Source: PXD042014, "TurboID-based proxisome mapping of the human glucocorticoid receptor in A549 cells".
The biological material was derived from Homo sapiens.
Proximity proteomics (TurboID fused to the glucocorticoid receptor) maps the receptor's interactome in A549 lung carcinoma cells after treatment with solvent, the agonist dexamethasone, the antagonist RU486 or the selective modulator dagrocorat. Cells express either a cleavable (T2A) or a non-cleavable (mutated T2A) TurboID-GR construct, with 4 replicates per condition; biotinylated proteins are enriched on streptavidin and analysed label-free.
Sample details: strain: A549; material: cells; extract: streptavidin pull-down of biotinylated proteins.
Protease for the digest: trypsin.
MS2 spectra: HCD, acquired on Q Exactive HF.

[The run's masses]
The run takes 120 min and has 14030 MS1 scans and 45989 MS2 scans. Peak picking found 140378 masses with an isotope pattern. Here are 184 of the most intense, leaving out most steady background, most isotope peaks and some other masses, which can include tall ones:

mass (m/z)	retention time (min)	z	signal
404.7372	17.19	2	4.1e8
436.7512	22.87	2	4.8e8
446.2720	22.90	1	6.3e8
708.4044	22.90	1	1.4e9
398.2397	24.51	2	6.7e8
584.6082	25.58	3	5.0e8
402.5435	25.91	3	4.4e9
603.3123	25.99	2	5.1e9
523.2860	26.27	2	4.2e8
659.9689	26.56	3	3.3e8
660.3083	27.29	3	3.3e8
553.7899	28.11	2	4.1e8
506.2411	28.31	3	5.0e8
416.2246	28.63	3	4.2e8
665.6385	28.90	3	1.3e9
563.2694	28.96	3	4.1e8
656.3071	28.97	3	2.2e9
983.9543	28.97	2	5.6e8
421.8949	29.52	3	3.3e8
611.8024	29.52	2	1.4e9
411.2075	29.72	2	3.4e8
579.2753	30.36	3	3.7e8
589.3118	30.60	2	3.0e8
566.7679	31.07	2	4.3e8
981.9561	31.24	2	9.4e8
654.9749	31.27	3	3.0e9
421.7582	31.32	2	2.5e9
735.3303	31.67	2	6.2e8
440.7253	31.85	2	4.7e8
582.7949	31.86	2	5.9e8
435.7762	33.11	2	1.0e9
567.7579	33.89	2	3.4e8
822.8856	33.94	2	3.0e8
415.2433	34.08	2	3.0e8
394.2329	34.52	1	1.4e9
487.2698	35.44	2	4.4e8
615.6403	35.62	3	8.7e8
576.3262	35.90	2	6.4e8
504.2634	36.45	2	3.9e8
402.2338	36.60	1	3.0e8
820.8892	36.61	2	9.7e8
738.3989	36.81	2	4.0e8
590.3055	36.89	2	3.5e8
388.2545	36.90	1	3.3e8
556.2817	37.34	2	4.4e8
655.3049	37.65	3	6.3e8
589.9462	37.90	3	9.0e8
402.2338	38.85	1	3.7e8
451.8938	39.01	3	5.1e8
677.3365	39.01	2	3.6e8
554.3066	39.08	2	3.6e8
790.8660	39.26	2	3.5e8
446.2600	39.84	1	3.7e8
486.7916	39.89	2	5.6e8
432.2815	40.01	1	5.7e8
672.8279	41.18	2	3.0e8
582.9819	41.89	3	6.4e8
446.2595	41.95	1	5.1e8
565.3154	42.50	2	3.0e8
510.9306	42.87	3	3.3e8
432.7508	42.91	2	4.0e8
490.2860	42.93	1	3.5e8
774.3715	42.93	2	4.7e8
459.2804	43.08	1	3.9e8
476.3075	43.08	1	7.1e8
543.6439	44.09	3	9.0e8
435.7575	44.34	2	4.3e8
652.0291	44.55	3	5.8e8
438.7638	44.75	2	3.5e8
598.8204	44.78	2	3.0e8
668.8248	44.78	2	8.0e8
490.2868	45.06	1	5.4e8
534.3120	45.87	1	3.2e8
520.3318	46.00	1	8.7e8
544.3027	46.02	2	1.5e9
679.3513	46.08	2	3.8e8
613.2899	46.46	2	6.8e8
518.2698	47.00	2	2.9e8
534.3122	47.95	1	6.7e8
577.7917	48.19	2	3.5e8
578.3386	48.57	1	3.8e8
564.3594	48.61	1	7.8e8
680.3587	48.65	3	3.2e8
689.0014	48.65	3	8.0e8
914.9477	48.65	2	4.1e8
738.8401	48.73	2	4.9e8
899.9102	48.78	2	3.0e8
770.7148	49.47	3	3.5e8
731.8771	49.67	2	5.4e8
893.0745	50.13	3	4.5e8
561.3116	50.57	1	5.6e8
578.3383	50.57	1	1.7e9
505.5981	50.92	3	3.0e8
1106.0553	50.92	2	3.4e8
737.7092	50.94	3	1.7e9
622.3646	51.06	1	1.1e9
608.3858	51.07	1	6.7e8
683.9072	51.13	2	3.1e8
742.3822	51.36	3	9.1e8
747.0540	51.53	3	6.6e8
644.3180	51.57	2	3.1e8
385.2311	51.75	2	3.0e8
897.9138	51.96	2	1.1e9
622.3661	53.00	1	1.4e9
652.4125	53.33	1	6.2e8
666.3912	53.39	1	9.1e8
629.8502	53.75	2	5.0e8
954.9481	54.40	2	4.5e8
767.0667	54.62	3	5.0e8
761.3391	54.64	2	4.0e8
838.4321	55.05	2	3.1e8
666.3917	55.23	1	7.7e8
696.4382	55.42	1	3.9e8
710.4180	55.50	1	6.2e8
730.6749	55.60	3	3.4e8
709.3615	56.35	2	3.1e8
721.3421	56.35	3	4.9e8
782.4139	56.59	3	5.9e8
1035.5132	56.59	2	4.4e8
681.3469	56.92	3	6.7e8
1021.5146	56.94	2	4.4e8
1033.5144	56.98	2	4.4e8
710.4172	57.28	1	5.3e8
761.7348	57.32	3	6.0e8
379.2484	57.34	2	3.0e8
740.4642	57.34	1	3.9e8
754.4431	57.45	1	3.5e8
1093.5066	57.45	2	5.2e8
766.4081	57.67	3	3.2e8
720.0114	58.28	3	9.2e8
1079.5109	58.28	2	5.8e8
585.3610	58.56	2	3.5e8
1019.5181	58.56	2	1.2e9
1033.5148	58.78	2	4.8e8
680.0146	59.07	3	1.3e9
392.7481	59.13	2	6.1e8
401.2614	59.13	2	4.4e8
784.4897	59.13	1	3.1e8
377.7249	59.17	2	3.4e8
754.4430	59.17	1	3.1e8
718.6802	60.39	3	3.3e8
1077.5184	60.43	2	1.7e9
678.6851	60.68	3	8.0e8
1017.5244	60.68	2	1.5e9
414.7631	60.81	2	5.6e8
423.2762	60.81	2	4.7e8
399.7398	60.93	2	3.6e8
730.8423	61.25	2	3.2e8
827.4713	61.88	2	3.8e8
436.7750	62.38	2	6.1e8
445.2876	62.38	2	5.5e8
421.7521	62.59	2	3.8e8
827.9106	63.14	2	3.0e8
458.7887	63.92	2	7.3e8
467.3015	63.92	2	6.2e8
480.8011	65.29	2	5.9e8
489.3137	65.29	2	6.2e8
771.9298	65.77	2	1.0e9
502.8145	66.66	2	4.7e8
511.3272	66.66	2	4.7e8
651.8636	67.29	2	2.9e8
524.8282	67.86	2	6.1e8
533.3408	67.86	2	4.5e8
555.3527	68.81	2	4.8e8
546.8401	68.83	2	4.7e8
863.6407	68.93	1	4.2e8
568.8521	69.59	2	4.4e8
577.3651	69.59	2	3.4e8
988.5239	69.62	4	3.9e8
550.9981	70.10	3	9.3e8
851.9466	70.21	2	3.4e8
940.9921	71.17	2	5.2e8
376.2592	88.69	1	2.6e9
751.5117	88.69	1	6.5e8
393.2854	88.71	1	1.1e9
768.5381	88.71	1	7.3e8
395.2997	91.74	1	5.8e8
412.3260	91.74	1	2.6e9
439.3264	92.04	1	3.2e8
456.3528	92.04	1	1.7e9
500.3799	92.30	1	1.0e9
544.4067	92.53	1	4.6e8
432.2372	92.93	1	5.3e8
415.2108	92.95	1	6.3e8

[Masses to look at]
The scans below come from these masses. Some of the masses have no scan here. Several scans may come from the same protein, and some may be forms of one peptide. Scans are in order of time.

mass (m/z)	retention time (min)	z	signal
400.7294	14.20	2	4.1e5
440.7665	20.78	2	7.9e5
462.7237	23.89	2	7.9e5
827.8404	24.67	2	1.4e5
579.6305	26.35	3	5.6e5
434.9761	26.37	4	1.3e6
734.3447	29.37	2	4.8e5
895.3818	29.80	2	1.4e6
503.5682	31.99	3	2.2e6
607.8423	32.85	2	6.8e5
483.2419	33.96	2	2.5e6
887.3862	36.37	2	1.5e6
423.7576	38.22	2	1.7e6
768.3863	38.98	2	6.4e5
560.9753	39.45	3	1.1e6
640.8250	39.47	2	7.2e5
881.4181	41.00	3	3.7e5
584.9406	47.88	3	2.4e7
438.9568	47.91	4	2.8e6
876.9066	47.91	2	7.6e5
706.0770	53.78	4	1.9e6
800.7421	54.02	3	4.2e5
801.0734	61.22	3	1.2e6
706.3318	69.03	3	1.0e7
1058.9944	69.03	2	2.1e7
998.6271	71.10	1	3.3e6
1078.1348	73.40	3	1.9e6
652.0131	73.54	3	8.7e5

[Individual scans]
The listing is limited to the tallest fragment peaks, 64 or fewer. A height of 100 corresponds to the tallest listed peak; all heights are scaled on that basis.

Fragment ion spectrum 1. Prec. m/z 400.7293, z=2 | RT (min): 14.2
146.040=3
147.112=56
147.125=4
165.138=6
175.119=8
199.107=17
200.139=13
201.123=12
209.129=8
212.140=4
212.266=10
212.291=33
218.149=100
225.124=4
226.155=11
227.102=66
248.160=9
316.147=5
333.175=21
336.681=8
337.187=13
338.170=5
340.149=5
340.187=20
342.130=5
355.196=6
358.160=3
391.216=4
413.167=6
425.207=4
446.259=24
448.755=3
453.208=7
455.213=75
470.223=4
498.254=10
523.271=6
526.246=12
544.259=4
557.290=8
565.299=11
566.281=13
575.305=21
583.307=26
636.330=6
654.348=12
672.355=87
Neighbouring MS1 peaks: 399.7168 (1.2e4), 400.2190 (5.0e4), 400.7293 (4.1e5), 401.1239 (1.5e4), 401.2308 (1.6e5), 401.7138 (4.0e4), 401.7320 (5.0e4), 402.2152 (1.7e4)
Interpreted peaks:
455.213  b4
227.102  b2
147.112  y1
199.107  a2
654.348  b6
526.246  b5
498.254  a5
636.330  b6-18
342.130  b3
Suggested sequence: [Acetyl]-PSDLAKK (prob. 0.55) or PDELAKK (prob. 0.05) or none of these (prob. 0.40)
The fragments do not clearly separate these candidates.
From: ATP-binding cassette sub-family F member 2 (ABCF2, Q9UG63), if the peptide is right

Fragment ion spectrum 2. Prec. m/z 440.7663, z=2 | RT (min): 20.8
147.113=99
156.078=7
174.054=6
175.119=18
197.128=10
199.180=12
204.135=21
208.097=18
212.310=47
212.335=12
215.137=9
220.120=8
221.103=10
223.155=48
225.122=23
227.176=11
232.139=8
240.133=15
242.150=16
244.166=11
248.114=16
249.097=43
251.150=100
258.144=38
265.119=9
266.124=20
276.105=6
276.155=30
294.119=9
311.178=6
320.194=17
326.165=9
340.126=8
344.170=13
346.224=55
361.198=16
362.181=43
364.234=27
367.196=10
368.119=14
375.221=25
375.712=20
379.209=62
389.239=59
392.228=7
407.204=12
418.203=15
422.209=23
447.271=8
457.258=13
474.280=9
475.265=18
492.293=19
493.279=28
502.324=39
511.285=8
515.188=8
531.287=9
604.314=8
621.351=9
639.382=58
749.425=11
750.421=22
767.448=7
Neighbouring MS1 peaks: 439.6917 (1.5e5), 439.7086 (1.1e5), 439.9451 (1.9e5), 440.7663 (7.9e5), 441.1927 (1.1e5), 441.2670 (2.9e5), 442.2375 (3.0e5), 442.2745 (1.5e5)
Interpreted peaks:
251.150  internal HL
147.113  y1
379.209  b3
389.239  y3
639.382  y5
223.155  internal HL-28
362.181  b3-17
502.324  y4
258.144  y2-18
276.155  y2
493.279  internal HLLE
364.234  internal HLL
375.221  y6-18(2+)
225.122  b2-17
750.421  y6-17
266.124  internal QH
375.712  y6-17(2+)
492.293  b4
475.265  b4-17
320.194  y5(2+)
361.198  b3-18
242.150  b2
199.180  internal LL-28
227.176  internal LL
749.425  y6-18
474.280  b4-18
767.448  y6
Suggested sequence: LQHLLEK (prob. 0.99)
From: Lymphoid-specific helicase (HELLS, Q9NRZ9)

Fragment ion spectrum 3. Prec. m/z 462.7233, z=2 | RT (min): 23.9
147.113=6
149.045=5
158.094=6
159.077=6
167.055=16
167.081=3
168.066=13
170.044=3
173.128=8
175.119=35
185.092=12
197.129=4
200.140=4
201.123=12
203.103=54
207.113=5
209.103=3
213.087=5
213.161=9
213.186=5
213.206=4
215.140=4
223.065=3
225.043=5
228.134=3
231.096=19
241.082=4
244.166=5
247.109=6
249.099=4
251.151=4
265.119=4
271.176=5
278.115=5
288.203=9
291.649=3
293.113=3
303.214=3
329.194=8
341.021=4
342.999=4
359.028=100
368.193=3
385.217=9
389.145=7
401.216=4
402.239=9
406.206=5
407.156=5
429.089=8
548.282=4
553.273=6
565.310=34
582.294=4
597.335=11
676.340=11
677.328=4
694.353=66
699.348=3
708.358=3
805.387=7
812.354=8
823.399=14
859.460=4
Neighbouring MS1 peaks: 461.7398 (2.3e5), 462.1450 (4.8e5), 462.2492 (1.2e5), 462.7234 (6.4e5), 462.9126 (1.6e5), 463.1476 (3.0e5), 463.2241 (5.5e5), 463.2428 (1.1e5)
Interpreted peaks:
694.353  y5
203.103  a2
175.119  y1
565.310  y4
231.096  b2
823.399  y6
676.340  y5-18
288.203  y2
389.145  internal ENY-18
805.387  y6-18
158.094  y1-17
271.176  y2-17
407.156  internal ENY
213.087  b2-18
278.115  internal NY
677.328  y5-17
548.282  y4-17
Suggested sequence: TEENYIR (prob. 0.99)
From: Ninein (NIN, Q8N4C6)

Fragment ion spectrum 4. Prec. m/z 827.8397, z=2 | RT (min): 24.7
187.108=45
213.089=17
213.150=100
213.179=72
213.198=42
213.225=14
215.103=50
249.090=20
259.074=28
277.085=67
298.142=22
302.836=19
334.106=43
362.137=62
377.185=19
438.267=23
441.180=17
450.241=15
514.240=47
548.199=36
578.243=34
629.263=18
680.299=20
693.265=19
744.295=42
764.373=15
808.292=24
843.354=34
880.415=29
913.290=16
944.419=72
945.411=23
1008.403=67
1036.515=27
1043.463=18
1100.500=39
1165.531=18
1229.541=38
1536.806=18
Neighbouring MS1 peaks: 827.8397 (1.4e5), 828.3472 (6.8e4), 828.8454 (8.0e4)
Interpreted peaks:
1008.403  y8
362.137  b3
215.103  b2
187.108  a2
334.106  internal M[Oxidation]EG
548.199  b5
578.243  y4
808.292  y6
693.265  y5
629.263  b6-18
441.180  y3
Suggested sequence: DVM[Oxidation]EGVTVDDHMM[Dioxidation]K (prob. 0.50) or DVM[Oxidation]EGVTVDDHM[Dioxidation]MK (prob. 0.40) or none of these (prob. 0.10)
These differ only in where the modification sits.
From: DBIRD complex subunit ZNF326 (ZNF326, Q5BKZ1)

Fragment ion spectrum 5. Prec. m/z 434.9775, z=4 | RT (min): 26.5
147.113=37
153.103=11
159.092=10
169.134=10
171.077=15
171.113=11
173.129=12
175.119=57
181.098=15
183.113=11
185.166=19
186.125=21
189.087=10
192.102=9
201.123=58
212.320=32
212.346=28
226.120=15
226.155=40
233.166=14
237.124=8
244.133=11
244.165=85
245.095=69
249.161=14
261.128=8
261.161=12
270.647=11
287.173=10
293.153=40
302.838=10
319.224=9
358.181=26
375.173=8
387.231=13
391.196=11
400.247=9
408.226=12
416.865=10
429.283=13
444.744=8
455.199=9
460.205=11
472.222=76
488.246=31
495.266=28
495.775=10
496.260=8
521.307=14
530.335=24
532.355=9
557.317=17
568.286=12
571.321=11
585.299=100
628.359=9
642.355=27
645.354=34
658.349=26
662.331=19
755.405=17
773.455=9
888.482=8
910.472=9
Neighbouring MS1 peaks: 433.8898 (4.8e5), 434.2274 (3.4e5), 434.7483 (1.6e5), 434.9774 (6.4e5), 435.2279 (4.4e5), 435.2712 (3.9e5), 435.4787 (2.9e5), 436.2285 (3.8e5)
Interpreted peaks:
585.299  b5
244.165  y2
472.222  b4
245.095  b2
226.155  y2-18
147.113  y1
645.354  y6
495.266  y9(2+)
358.181  b3
530.335  y5
186.125  internal GK
181.098  b2-64
521.307  b5-64
429.283  y4
387.231  y7(2+)
568.286  b5-17
408.226  b4-64
460.205  internal TDKD
391.196  internal NLY
287.173  internal TGK
455.199  b4-17
773.455  y7
888.482  y8
444.744  y8(2+)
375.173  internal M[Oxidation]IN
261.128  internal M[Oxidation]I
Suggested sequence: PM[Oxidation]INLYTDKDTGKPK (prob. 0.98)
From: TATA-binding protein-associated factor 2N (TAF15, Q92804)

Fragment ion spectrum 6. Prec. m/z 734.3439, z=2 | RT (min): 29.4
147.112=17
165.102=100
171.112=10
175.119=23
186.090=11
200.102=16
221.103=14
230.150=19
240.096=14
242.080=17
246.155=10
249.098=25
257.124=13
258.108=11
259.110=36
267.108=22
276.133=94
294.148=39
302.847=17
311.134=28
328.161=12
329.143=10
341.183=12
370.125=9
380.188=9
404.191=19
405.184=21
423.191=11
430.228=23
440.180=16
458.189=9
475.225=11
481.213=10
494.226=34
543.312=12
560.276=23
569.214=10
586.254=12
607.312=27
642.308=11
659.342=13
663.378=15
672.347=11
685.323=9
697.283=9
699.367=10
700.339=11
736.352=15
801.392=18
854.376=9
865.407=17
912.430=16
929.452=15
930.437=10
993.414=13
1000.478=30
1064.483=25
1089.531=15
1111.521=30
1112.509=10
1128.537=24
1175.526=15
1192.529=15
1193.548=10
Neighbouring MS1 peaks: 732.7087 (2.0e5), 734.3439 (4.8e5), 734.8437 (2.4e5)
Interpreted peaks:
276.133  b2
294.148  y2
259.110  b2-17
494.226  y4
311.134  internal AQE-18
607.312  y5
1064.483  y9
430.228  y4-64
405.184  y3-18
230.150  y2-64
404.191  b3
801.392  y7-64
865.407  y7
147.112  y1
1175.526  y10-17
929.452  y8-64
736.352  y6
586.254  b5-17
543.312  y5-64
328.161  internal QQA
475.225  b4
423.191  y3
329.143  internal AQE
458.189  internal AQEE
Suggested sequence: FQQAQEELAEM[Oxidation]K (prob. 0.99)
From: Ankycorbin (RAI14, Q9P0K7)

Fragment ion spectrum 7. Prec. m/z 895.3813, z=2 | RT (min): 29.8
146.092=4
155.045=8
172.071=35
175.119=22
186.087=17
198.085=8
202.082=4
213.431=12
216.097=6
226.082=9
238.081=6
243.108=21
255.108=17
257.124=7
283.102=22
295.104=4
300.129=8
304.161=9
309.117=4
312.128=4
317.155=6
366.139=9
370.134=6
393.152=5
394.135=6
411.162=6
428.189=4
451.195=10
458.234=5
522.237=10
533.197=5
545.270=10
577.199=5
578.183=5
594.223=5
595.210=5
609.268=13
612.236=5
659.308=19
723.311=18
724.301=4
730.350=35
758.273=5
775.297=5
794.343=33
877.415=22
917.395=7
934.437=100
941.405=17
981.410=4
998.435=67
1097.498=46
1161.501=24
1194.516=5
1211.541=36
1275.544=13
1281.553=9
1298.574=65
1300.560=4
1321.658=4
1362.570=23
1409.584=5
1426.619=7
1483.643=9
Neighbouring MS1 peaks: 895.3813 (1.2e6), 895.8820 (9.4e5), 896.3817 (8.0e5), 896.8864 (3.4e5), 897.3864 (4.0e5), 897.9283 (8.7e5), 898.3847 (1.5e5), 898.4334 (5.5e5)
Interpreted peaks:
934.437  y9-64
998.435  y9
1298.574  y12-64
1097.498  y10-64
1211.541  y11-64
730.350  y7-64
172.071  b2
794.343  y7
1161.501  y10
1362.570  y12
877.415  y8-64
175.119  y1
283.102  b4-17
243.108  b3
659.308  y6-64
723.311  y6
186.087  internal NA
941.405  y8
609.268  y5
1275.544  y11
451.195  y3
522.237  y4
545.270  y5-64
304.161  y2
226.082  b3-17
198.085  internal QS-18
300.129  b4
155.045  b2-17
257.124  internal AGQ
411.162  b5-17
216.097  internal QS
775.297  b8-17
458.234  y4-64
612.236  b7-17
428.189  b5
981.410  y9-17
202.082  internal SN
Suggested sequence: GNAGQSNYGFANSAM[Oxidation]ER (prob. 0.99)
From: Fatty acid synthase (FASN, P49327)

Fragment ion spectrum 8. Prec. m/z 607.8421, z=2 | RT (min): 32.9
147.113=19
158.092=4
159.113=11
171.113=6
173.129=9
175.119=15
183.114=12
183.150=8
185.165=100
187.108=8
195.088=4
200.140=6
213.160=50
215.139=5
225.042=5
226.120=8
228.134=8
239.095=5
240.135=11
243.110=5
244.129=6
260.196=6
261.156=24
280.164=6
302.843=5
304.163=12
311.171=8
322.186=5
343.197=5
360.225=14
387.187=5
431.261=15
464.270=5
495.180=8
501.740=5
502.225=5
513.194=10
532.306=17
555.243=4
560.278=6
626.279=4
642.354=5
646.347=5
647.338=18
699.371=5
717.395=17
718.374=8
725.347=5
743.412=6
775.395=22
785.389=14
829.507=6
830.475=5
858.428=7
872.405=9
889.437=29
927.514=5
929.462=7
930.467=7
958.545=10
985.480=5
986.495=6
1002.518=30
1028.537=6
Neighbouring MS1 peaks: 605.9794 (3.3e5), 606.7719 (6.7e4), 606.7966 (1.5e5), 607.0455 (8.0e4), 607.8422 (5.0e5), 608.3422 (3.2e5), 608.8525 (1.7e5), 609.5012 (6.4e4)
Interpreted peaks:
185.165  a2
213.160  b2
1002.518  y10
889.437  y9
261.156  y2
775.395  y8
147.113  y1
647.338  y6
532.306  y5
431.261  y4
360.225  y3
872.405  y9-17
718.374  y7
228.134  internal LN
244.129  y2-17
171.113  internal AV
200.140  internal LN-28
243.110  internal NGA
343.197  y3-17
387.187  internal DTAV
Suggested sequence: LVLNGADTAVNK (prob. 0.99)
From: Probable E3 ubiquitin-protein ligase HERC4 (HERC4, Q5GLZ8)

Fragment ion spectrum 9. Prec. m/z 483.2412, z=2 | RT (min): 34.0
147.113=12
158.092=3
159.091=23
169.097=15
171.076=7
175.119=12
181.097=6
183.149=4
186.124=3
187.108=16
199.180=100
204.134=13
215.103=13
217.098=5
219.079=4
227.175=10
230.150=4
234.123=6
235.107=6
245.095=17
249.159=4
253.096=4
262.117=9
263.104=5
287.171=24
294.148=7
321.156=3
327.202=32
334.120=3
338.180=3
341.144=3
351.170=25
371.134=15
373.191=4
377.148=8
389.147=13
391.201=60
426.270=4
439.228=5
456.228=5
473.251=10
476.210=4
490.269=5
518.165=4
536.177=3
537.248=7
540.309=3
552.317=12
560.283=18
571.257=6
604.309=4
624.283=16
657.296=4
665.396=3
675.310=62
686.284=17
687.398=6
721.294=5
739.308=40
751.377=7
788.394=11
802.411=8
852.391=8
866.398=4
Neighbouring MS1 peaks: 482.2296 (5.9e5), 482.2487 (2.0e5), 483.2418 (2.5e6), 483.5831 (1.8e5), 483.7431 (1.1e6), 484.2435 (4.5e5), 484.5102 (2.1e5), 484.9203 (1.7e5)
Interpreted peaks:
391.201  y3
327.202  y3-64
187.108  a2
215.103  b2
147.113  y1
802.411  y7-64
294.148  y2
751.377  y6
490.269  y4
373.191  y3-18
866.398  y7
426.270  y4-64
230.150  y2-64
604.309  y5
476.210  b4
540.309  y5-64
Suggested sequence: VDFNVPM[Oxidation]K (prob. 0.98)
From: Phosphoglycerate kinase 1 (PGK1, P00558) (or a close relative)
Likely interfering peptide: LIDSWM[Oxidation]GK (2+, m/z 483.24): y2 204.134, b2 227.175, y3 351.170, y4 537.248, y5 624.283, y6 739.308, y7 852.391

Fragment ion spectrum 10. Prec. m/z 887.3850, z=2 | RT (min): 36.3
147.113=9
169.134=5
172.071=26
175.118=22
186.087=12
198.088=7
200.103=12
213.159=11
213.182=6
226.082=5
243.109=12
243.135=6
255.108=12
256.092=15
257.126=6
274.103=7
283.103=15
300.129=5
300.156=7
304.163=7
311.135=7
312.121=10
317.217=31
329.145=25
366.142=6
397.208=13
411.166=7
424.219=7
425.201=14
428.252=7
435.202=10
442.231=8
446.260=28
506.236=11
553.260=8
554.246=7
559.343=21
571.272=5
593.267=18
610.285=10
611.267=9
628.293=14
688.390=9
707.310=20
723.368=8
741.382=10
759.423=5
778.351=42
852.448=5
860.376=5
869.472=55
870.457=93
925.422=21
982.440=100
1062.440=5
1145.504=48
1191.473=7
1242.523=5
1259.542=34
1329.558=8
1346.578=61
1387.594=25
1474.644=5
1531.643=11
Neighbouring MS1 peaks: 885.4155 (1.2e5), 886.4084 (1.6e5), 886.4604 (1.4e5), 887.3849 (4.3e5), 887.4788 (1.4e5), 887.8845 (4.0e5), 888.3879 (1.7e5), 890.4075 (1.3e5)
Relative to scan 7, the neutral mass is about 15.99 Da lighter. Recurring here: scan 7's b2, b3, b4, y1 and y2. Moved by the same mass: that scan's y3 to 435.202, y4 to 506.236, y5 to 593.267, y6 to 707.310, y7 to 778.351.
Interpreted peaks:
982.440  y9
1346.578  y12
1145.504  y10
778.351  y7
1259.542  y11
172.071  b2
175.118  y1
925.422  y8
707.310  y6
593.267  y5
283.103  b4-17
243.109  b3
186.087  internal NA
1531.643  y14
506.236  y4
435.202  y3
1329.558  y12-17
304.163  y2
411.166  b5-17
257.126  internal AGQ
300.129  b4
226.082  b3-17
1474.644  y13
1242.523  y11-17
Suggested sequence: GNAGQSNYGFANSAMER (prob. 0.99)
From: Fatty acid synthase (FASN, P49327)

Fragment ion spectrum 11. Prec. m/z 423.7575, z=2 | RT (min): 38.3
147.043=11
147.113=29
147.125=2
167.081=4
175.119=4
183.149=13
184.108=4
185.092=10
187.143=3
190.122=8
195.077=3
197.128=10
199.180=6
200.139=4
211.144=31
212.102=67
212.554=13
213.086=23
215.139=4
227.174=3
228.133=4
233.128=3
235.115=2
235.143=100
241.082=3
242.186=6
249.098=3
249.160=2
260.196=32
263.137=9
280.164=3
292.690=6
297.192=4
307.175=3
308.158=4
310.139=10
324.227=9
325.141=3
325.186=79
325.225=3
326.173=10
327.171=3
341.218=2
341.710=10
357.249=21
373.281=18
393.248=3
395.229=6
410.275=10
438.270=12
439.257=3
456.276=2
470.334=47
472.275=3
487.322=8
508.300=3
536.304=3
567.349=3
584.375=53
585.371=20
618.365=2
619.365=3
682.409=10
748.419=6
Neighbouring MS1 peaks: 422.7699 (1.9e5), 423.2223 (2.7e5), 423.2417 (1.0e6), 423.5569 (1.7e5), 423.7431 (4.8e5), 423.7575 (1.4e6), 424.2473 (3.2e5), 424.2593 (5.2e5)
Interpreted peaks:
235.143  a2
325.186  internal PNL
584.375  y5
260.196  y2
147.113  y1
373.281  y3
438.270  internal PNLL
263.137  b2
487.322  y4
292.690  y5(2+)
242.186  y2-18
567.349  y5-17
341.218  internal NLL
Suggested sequence: YVPNLLK (prob. 0.95)
From: Probable E3 ubiquitin-protein ligase HERC4 (HERC4, Q5GLZ8)

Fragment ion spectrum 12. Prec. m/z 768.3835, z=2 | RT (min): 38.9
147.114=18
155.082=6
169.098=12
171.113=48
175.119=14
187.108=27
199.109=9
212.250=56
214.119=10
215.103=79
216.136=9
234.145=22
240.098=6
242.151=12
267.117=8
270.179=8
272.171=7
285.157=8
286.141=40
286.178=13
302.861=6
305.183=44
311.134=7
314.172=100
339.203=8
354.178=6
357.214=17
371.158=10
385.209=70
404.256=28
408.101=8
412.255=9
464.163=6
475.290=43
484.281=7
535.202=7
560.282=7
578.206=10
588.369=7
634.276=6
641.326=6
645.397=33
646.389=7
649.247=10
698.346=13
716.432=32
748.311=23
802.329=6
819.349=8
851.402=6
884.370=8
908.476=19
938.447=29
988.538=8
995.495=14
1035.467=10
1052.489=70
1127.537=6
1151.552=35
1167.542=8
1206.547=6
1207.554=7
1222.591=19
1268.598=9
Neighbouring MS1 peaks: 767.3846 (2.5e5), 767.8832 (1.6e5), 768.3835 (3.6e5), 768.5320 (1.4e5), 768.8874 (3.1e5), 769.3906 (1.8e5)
Interpreted peaks:
314.172  b3
215.103  b2
1052.489  y10
385.209  b4
171.113  internal VA
305.183  y3
475.290  y5
286.141  internal DVA
1151.552  y11
645.397  y7
716.432  y8
938.447  y9
404.256  y4
187.108  a2
234.145  y2
1222.591  y12
147.114  y1
357.214  a4
286.178  a3
242.151  internal AGI
214.119  internal VN
1035.467  y10-17
216.136  y2-18
408.101  internal NC[Cysteinyl]A
285.157  internal AVN
484.281  b5
588.369  y6
464.163  internal C[Cysteinyl]AGI
802.329  b7-18
Suggested sequence: VDVAVNC[Cysteinyl]AGIAVASK (prob. 0.90)
From: 3-hydroxyacyl-CoA dehydrogenase type-2 (HSD17B10, Q99714)

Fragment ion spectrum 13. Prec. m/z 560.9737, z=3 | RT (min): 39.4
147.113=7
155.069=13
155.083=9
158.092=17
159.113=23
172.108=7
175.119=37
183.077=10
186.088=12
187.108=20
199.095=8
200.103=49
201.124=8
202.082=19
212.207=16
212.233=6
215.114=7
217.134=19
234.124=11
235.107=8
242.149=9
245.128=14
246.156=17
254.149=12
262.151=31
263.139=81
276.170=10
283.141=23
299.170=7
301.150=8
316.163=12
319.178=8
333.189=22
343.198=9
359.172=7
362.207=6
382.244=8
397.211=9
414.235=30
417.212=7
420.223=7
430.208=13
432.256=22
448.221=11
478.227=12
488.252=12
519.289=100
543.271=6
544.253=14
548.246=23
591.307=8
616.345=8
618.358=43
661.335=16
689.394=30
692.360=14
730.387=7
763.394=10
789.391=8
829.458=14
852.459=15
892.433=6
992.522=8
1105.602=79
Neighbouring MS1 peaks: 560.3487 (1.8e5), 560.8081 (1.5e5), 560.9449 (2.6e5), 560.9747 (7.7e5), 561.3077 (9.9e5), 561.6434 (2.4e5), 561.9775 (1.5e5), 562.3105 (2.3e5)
Interpreted peaks:
519.289  y5
263.139  internal VY
1105.602  y11
618.358  y6
175.119  y1
689.394  y7
159.113  a2
283.141  b3-18
333.189  y3
432.256  y4
187.108  b2
202.082  internal SN
158.092  y1-17
852.459  y8
829.458  b8
430.208  b4-18
316.163  y3-17
488.252  b9-17(2+)
254.149  internal PGV
448.221  b4
276.170  internal FK
155.083  internal PG
992.522  b9
201.124  internal VT
382.244  internal KPGV
235.107  internal YA
301.150  b3
730.387  b7
215.114  y2-17
420.223  a4
417.212  internal PGVY
Suggested sequence: VSNFKPGVYAVSVTGR (prob. 0.99)
From: Transcription elongation factor SPT4 (SUPT4H1, P63272)

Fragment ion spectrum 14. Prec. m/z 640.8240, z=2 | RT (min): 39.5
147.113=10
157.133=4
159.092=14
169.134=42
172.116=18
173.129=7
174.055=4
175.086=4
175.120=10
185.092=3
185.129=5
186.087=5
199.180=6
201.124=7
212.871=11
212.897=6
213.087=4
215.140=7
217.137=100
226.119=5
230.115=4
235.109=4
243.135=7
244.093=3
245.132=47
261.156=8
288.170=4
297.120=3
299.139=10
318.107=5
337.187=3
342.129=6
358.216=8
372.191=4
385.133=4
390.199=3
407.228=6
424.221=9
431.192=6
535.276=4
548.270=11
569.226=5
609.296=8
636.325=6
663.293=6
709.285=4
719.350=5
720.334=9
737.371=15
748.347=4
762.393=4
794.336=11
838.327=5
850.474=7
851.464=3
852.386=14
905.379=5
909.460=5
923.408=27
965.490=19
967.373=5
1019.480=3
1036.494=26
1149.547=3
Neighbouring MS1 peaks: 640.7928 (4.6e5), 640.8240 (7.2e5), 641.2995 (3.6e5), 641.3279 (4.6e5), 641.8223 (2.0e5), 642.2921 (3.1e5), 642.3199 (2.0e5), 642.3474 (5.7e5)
Interpreted peaks:
217.137  a2
245.132  b2
923.408  y8
1036.494  y9
159.092  imm(W)
852.386  y7
147.113  y1
424.221  y3
720.334  y6-17
609.296  y5
358.216  b3
186.087  internal QG
719.350  y6-18
185.129  internal LA
157.133  internal LA-28
337.187  y2
1019.480  y9-17
244.093  internal DQ
Suggested sequence: MLLADQGQSW[Trp->Kynurenin]K (prob. 0.90)
From: Glutathione S-transferase P (GSTP1, P09211)

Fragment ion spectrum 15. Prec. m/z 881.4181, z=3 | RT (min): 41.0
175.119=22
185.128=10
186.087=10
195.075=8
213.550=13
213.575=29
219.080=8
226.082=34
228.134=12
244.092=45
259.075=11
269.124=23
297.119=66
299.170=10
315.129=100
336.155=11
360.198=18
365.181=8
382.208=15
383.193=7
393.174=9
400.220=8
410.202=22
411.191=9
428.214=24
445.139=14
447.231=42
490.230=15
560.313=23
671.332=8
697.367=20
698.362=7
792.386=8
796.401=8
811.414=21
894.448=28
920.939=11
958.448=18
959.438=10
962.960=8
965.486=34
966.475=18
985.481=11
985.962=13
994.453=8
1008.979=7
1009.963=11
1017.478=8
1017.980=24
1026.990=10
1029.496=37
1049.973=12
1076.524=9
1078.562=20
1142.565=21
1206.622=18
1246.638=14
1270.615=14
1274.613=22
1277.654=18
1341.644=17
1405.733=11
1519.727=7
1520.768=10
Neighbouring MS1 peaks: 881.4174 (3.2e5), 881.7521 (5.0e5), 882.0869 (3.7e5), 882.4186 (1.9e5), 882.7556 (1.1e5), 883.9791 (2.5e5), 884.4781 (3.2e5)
Interpreted peaks:
315.129  b3
297.119  b3-18
244.092  b2
447.231  y4
1029.496  y9
226.082  b2-18
965.486  y9-64
894.448  y8-64
428.214  b4
560.313  y5
410.202  b4-18
175.119  y1
811.414  y7
1142.565  y10
697.367  y6
958.448  y8
360.198  y3
1206.622  y11-64
1341.644  y12
1270.615  y11
228.134  internal VQ
1049.973  y19-17(2+)
1405.733  y13-64
920.939  y17(2+)
299.170  internal NAL
185.128  internal AL
186.087  internal NA
411.191  b4-17
400.220  a4
219.080  internal M[Oxidation]A
671.332  y12(2+)
792.386  y14(2+)
994.453  y18(2+)
Suggested sequence: ENALVQM[Oxidation]ADANQAQLAM[Oxidation]NHLSGQR (prob. 0.99)
From: Polypyrimidine tract-binding protein 3 (PTBP3, O95758)

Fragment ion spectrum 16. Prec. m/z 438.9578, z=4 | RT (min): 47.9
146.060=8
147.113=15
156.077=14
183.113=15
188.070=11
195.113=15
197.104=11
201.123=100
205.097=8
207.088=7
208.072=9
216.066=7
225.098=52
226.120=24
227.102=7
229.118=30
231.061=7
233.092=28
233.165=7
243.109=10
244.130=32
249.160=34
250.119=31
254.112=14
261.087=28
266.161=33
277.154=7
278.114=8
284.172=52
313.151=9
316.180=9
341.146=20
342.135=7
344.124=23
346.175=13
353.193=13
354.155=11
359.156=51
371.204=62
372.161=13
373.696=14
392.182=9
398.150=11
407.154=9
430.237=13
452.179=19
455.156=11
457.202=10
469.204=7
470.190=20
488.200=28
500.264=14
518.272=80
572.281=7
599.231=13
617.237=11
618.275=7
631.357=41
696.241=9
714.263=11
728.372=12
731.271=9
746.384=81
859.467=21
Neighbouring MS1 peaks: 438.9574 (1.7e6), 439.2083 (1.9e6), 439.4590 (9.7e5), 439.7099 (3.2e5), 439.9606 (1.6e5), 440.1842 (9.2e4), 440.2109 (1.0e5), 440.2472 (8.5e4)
Interpreted peaks:
201.123  internal LD-28
746.384  y6
518.272  y4
371.204  y3
225.098  internal SH
284.172  y2
359.156  b3
631.357  y5
249.160  internal YL-28
266.161  y2-18
244.130  b2
250.119  internal NY-28
229.118  internal LD
488.200  b4
226.120  b2-18
859.467  y7
470.190  b4-18
341.146  b3-18
147.113  y1
500.264  y4-18
373.696  y6(2+)
599.231  b5-18
430.237  y7(2+)
353.193  y3-18
728.372  y6-18
617.237  b5
197.104  internal SH-28
714.263  b6-17
407.154  internal ENY
316.180  y5(2+)
392.182  internal YLD
278.114  internal NY
231.061  internal DD
618.275  b10(2+)
227.102  b2-17
277.154  internal YL
207.088  internal SH-18
Suggested sequence: KDDEENYLDLFSHK (prob. 0.99)
From: KH domain-containing, RNA-binding, signal transduction-associated protein 1 (KHDRBS1, Q07666)

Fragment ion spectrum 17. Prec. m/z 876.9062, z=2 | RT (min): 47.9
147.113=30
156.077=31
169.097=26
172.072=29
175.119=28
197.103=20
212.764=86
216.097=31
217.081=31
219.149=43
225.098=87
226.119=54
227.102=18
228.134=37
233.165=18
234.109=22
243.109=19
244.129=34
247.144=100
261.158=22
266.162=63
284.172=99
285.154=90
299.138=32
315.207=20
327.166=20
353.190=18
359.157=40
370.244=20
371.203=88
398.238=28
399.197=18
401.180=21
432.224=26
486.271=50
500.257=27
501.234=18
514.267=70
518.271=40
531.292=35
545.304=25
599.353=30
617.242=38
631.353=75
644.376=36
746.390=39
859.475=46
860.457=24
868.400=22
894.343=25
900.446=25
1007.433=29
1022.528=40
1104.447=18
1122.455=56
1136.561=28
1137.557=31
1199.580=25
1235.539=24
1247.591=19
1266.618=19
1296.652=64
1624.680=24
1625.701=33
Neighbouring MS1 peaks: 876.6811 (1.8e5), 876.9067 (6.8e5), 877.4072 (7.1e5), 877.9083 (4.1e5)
The same neutral mass as scan 16, in a different charge state and at about the same time. Shared peaks include scan 16's b5, y1, y2, y3, y4, y5, y6 and y7.
Interpreted peaks:
284.172  y2
371.203  y3
631.353  y5
266.162  y2-18
1122.455  b9
226.119  b2-18
859.475  y7
1022.528  y8
359.157  b3
518.271  y4
746.390  y6
617.242  b5
244.129  b2
1137.557  y9 13C
147.113  y1
1007.433  b8
1136.561  y9
500.257  y4-18
894.343  b7
1235.539  b10
868.400  precursor-17(2+)
1247.591  y10-18
227.102  b2-17
353.190  y3-18
1104.447  b9-18
Suggested sequence: KDDEENYLDLFSHK (prob. 0.99)
From: KH domain-containing, RNA-binding, signal transduction-associated protein 1 (KHDRBS1, Q07666)

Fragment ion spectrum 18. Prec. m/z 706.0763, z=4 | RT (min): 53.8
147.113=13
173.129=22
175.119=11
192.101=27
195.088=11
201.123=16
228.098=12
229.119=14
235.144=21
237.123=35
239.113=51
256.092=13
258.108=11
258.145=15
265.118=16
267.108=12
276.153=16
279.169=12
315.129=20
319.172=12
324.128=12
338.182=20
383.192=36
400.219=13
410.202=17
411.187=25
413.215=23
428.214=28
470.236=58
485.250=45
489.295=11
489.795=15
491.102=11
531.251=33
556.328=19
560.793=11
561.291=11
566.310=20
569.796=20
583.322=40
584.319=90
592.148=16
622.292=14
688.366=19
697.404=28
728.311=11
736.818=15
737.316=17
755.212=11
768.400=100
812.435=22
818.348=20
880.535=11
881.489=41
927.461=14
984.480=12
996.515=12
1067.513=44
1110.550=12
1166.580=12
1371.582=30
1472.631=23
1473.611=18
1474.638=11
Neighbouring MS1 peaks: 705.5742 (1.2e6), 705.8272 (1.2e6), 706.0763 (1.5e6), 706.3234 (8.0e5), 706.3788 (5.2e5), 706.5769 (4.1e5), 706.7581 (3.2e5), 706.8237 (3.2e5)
Interpreted peaks:
768.400  y7
584.319  b5
470.236  y4
239.113  b2
485.250  b4
1067.513  b10-18
881.489  y8
583.322  y5
237.123  internal YT-28
697.404  b6
413.215  y3
812.435  b7
173.129  internal TV-28
338.182  b3
566.310  b5-18
556.328  a5
265.118  internal YT
201.123  internal TV
276.153  y2
258.145  y2-18
229.119  internal LD
927.461  b8
147.113  y1
1166.580  b11-18
267.108  internal HE
984.480  b9
996.515  y9
324.128  internal GHE
1110.550  y10
195.088  internal GH
1474.638  y14
Suggested sequence: HTVFVLDDGTVYTCGCNDLGQLGHEK (prob. 0.99)
From: Probable E3 ubiquitin-protein ligase HERC4 (HERC4, Q5GLZ8)

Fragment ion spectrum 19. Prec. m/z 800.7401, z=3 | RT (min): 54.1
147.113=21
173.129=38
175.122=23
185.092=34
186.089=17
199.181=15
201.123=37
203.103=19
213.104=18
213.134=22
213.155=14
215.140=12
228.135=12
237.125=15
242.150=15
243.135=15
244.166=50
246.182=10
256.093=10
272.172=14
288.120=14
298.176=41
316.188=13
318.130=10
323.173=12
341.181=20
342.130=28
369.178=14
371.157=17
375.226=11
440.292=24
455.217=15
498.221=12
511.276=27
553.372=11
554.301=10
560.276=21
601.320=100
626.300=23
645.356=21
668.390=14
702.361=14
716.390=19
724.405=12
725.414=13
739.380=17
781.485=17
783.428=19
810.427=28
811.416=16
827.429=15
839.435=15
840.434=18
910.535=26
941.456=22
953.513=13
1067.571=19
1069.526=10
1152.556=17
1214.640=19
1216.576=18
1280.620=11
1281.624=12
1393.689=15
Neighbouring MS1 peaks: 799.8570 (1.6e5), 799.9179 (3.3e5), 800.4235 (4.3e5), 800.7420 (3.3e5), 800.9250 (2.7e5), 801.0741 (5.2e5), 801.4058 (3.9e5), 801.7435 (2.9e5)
Interpreted peaks:
298.176  b3-18
185.092  b2-18
810.427  y7
511.276  y4
626.300  y5
175.122  y1
941.456  y8
203.103  b2
1216.576  y10
1152.556  y10-64
739.380  y6
827.429  b8-17
288.120  internal TDA
316.188  b3
1281.624  y11-64 13C
1280.620  y11-64
1069.526  y9
Suggested sequence: TTLLQTDAVLQM[Oxidation]QMAIDQAHR (prob. 0.99)
From: Probable E3 ubiquitin-protein ligase HERC4 (HERC4, Q5GLZ8)

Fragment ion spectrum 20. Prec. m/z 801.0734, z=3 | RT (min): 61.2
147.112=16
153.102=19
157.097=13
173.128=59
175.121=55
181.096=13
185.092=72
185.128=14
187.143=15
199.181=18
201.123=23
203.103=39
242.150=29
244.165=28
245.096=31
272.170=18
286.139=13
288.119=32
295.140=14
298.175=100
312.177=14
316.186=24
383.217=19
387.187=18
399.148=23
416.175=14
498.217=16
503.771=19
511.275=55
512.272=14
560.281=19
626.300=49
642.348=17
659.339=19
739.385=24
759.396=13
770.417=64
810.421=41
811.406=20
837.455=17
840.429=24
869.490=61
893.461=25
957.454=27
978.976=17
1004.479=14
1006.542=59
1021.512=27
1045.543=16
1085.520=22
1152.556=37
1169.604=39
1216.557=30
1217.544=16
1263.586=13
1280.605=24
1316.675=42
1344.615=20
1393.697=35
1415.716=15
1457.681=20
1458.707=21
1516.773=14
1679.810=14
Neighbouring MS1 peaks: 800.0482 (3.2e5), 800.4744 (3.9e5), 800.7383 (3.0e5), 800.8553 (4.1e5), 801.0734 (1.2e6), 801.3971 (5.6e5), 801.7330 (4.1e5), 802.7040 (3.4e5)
Interpreted peaks:
298.175  b3-18
185.092  b2-18
175.121  y1
511.275  y4
626.300  y5
810.421  y7
203.103  b2
1152.556  y10-64
1393.697  y12-64
288.119  internal TDA
1216.557  y10
1021.512  y9-64
957.454  y8
893.461  y8-64
739.385  y6
316.186  b3
1085.520  y9
1457.681  y12
1344.615  y11
383.217  y3
387.187  internal TDAV
416.175  internal QTDA
312.177  y2
286.139  internal DAV
Suggested sequence: TTLLQTDAVLQMQM[Oxidation]AIDQAHR with an M+1 precursor (prob. 0.98)
From: Probable E3 ubiquitin-protein ligase HERC4 (HERC4, Q5GLZ8)

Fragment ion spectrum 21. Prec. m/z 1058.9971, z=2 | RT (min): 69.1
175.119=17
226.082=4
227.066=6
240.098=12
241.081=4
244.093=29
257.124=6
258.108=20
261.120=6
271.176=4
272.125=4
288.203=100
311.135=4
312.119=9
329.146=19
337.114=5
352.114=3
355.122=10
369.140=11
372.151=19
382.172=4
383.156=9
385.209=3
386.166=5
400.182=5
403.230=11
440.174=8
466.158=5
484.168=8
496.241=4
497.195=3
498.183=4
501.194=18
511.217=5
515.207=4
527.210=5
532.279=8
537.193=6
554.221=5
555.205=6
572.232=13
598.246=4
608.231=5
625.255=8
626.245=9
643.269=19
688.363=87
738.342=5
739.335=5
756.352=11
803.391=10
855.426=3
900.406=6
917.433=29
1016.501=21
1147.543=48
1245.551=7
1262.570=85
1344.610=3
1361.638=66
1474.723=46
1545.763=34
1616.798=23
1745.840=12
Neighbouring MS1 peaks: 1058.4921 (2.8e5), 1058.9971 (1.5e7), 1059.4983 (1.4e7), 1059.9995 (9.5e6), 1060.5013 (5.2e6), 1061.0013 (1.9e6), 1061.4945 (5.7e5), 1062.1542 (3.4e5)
Interpreted peaks:
288.203  y2
688.363  y6
1262.570  y11
1361.638  y12
1147.543  y10
1474.723  y13
1545.763  y14
917.433  y8
244.093  b2
1616.798  y15
1016.501  y9
258.108  internal QE
329.146  internal QEA
643.269  b6
372.151  b3
501.194  b4
175.119  y1
572.232  b5
240.098  internal QE-18
1745.840  y16
403.230  y3
756.352  b7
355.122  b3-17
803.391  y7
626.245  b6-17
625.255  b6-18
532.279  y4
484.168  b4-17
1245.551  y11-17
555.205  b5-17
227.066  b2-17
900.406  y8-17
257.124  internal QQ
400.182  internal QEAA
554.221  b5-18
386.166  internal QQE
738.342  b7-18
311.135  internal QEA-18
226.082  b2-18
272.125  internal EAA
271.176  y2-17
1344.610  y12-17
855.426  b8
385.209  internal EAAL
Suggested sequence: DQQEAALVDMVNDGVEDLR (prob. 0.99)
From: Glutathione S-transferase P (GSTP1, P09211)

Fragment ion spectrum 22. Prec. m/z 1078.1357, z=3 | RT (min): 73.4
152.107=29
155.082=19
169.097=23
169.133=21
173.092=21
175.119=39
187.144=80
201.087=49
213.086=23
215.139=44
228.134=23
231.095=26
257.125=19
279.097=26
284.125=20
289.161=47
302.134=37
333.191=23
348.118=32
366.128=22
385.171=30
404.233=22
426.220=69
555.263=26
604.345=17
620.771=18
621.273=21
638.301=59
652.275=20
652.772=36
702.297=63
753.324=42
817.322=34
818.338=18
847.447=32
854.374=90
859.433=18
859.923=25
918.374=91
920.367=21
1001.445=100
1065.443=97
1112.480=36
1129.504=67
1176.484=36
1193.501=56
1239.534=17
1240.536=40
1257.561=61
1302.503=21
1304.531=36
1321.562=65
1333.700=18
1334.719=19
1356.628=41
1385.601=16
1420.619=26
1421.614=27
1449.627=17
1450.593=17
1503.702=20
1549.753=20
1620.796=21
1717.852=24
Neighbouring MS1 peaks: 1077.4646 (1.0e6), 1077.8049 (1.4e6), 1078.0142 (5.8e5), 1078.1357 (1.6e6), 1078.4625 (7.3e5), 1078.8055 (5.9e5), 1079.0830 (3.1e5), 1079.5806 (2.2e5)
Interpreted peaks:
1001.445  y16(2+)
1065.443  y8
918.374  y7
854.374  b9-18
187.144  a2
426.220  y3
1129.504  y9-64
1321.562  y10
702.297  y5
1257.561  y10-64
638.301  y5-64
1193.501  y9
201.087  internal EA
289.161  y2
215.139  b2
753.324  y6-64
1356.628  y11-64
175.119  y1
302.134  internal AET
1304.531  y10-17
652.772  y10-17(2+)
1176.484  y9-17
817.322  y6
1421.614  y11 13C
231.095  internal ET
1420.619  y11
555.263  y4
228.134  internal VQ
213.086  internal ET-18
173.092  internal EA-28
652.275  y10-18(2+)
1503.702  y12-64
284.125  internal AET-18
155.082  internal PG
257.125  internal QQ
Suggested sequence: LTPGCEAEAETEAICFFVQQFTDM[Oxidation]EHNR (prob. 0.90)
From: Fatty acid synthase (FASN, P49327)
Likely interfering peptide: YDSAPATDGSGTALGWTVAWK (2+, m/z 1077.51): b2 279.097, y2 333.191, b3 366.128, y5 604.345, y7 847.447, y15 1549.753, y16 1620.796, y17 1717.852

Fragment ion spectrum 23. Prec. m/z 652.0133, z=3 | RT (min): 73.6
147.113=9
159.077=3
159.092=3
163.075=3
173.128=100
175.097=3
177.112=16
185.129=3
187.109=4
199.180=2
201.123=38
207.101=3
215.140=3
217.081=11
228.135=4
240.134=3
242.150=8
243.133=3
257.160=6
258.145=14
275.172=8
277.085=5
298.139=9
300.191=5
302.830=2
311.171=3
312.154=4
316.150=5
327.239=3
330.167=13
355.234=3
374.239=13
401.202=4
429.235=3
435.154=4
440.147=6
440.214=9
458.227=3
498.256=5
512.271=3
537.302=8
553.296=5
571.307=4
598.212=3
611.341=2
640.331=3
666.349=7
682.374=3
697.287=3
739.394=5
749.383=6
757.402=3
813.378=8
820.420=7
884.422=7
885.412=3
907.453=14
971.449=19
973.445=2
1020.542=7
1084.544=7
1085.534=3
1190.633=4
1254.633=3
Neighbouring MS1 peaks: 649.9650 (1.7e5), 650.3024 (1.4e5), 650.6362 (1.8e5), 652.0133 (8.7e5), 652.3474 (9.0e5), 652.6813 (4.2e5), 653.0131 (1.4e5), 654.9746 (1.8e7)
Interpreted peaks:
173.128  a2
201.123  b2
971.449  y8
907.453  y8-64
258.145  y2-17
374.239  y3
330.167  internal SEL
217.081  internal SE
298.139  internal VSE-18
147.113  y1
275.172  y2
537.302  y4
242.150  internal LAG
813.378  y6
666.349  y5
884.422  y7
1020.542  y9-64
1084.544  y9
820.420  y7-64
257.160  y2-18
440.147  internal M[Oxidation]EY
749.383  y6-64
739.394  b8-18
300.191  b3
277.085  internal M[Oxidation]E
498.256  b5-18
316.150  internal VSE
228.135  internal VQ
401.202  internal SELA
312.154  internal SEL-18
1190.633  y11-64
435.154  internal SAM[Oxidation]E
187.109  internal VS
757.402  b8
1254.633  y11
185.129  internal LA
429.235  internal IVSE
159.077  internal SA
243.133  internal EL
355.234  internal LAGL
682.374  b7-18
215.140  internal EL-28
611.341  b6-18
Suggested sequence: SIVSELAGLLSAM[Oxidation]EYVQK (prob. 0.99)
From: Signal transducer and activator of transcription 3 (STAT3, P40763)

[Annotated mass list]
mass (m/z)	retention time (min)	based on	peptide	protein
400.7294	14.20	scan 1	[Acetyl]-PSDLAKK (uncertain)	ABCF2, if the peptide is right
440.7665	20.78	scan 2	LQHLLEK	HELLS
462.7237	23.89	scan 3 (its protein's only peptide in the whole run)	TEENYIR	NIN (rests on one peptide)
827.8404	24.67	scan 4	DVM[Oxidation]EGVTVDDHMM[Dioxidation]K (site uncertain)	ZNF326
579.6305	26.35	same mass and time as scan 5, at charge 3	PM[Oxidation]INLYTDKDTGKPK	TAF15
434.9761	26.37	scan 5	PM[Oxidation]INLYTDKDTGKPK	TAF15
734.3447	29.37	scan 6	FQQAQEELAEM[Oxidation]K	RAI14
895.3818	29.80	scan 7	GNAGQSNYGFANSAM[Oxidation]ER	FASN
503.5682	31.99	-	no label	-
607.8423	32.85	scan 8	LVLNGADTAVNK	HERC4
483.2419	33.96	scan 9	VDFNVPM[Oxidation]K	PGK1 (or a close relative)
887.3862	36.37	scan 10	GNAGQSNYGFANSAMER	FASN
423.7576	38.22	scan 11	YVPNLLK	HERC4
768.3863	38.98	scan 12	VDVAVNC[Cysteinyl]AGIAVASK	HSD17B10
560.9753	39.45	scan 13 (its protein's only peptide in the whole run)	VSNFKPGVYAVSVTGR	SUPT4H1 (rests on one peptide)
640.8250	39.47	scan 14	MLLADQGQSW[Trp->Kynurenin]K	GSTP1
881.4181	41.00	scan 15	ENALVQM[Oxidation]ADANQAQLAM[Oxidation]NHLSGQR	PTBP3
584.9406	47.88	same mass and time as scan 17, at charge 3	KDDEENYLDLFSHK	KHDRBS1
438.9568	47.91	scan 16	KDDEENYLDLFSHK	KHDRBS1
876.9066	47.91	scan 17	KDDEENYLDLFSHK	KHDRBS1
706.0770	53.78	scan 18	HTVFVLDDGTVYTCGCNDLGQLGHEK	HERC4
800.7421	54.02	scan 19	TTLLQTDAVLQM[Oxidation]QMAIDQAHR	HERC4
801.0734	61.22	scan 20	TTLLQTDAVLQMQM[Oxidation]AIDQAHR with an M+1 precursor	HERC4
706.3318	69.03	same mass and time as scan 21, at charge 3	DQQEAALVDMVNDGVEDLR	GSTP1
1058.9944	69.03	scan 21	DQQEAALVDMVNDGVEDLR	GSTP1
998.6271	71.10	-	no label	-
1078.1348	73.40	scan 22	LTPGCEAEAETEAICFFVQQFTDM[Oxidation]EHNR	FASN
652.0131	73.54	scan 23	SIVSELAGLLSAM[Oxidation]EYVQK	STAT3

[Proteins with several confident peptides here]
- Scans 7, 10 and 22: 2 peptides of Fatty acid synthase (FASN, P49327). These scans cover residues 2027-2043 and 2355-2382 of its 2511 residues.
- Scans 8, 11, 18, 19 and 20: 4 peptides of Probable E3 ubiquitin-protein ligase HERC4 (HERC4, Q5GLZ8). These scans cover residues 45-70, 231-237, 671-691 and 879-890 of its 1057 residues.
- Scans 14 and 21: 2 peptides of Glutathione S-transferase P (GSTP1, P09211). These scans cover residues 20-30 and 83-101 of its 210 residues.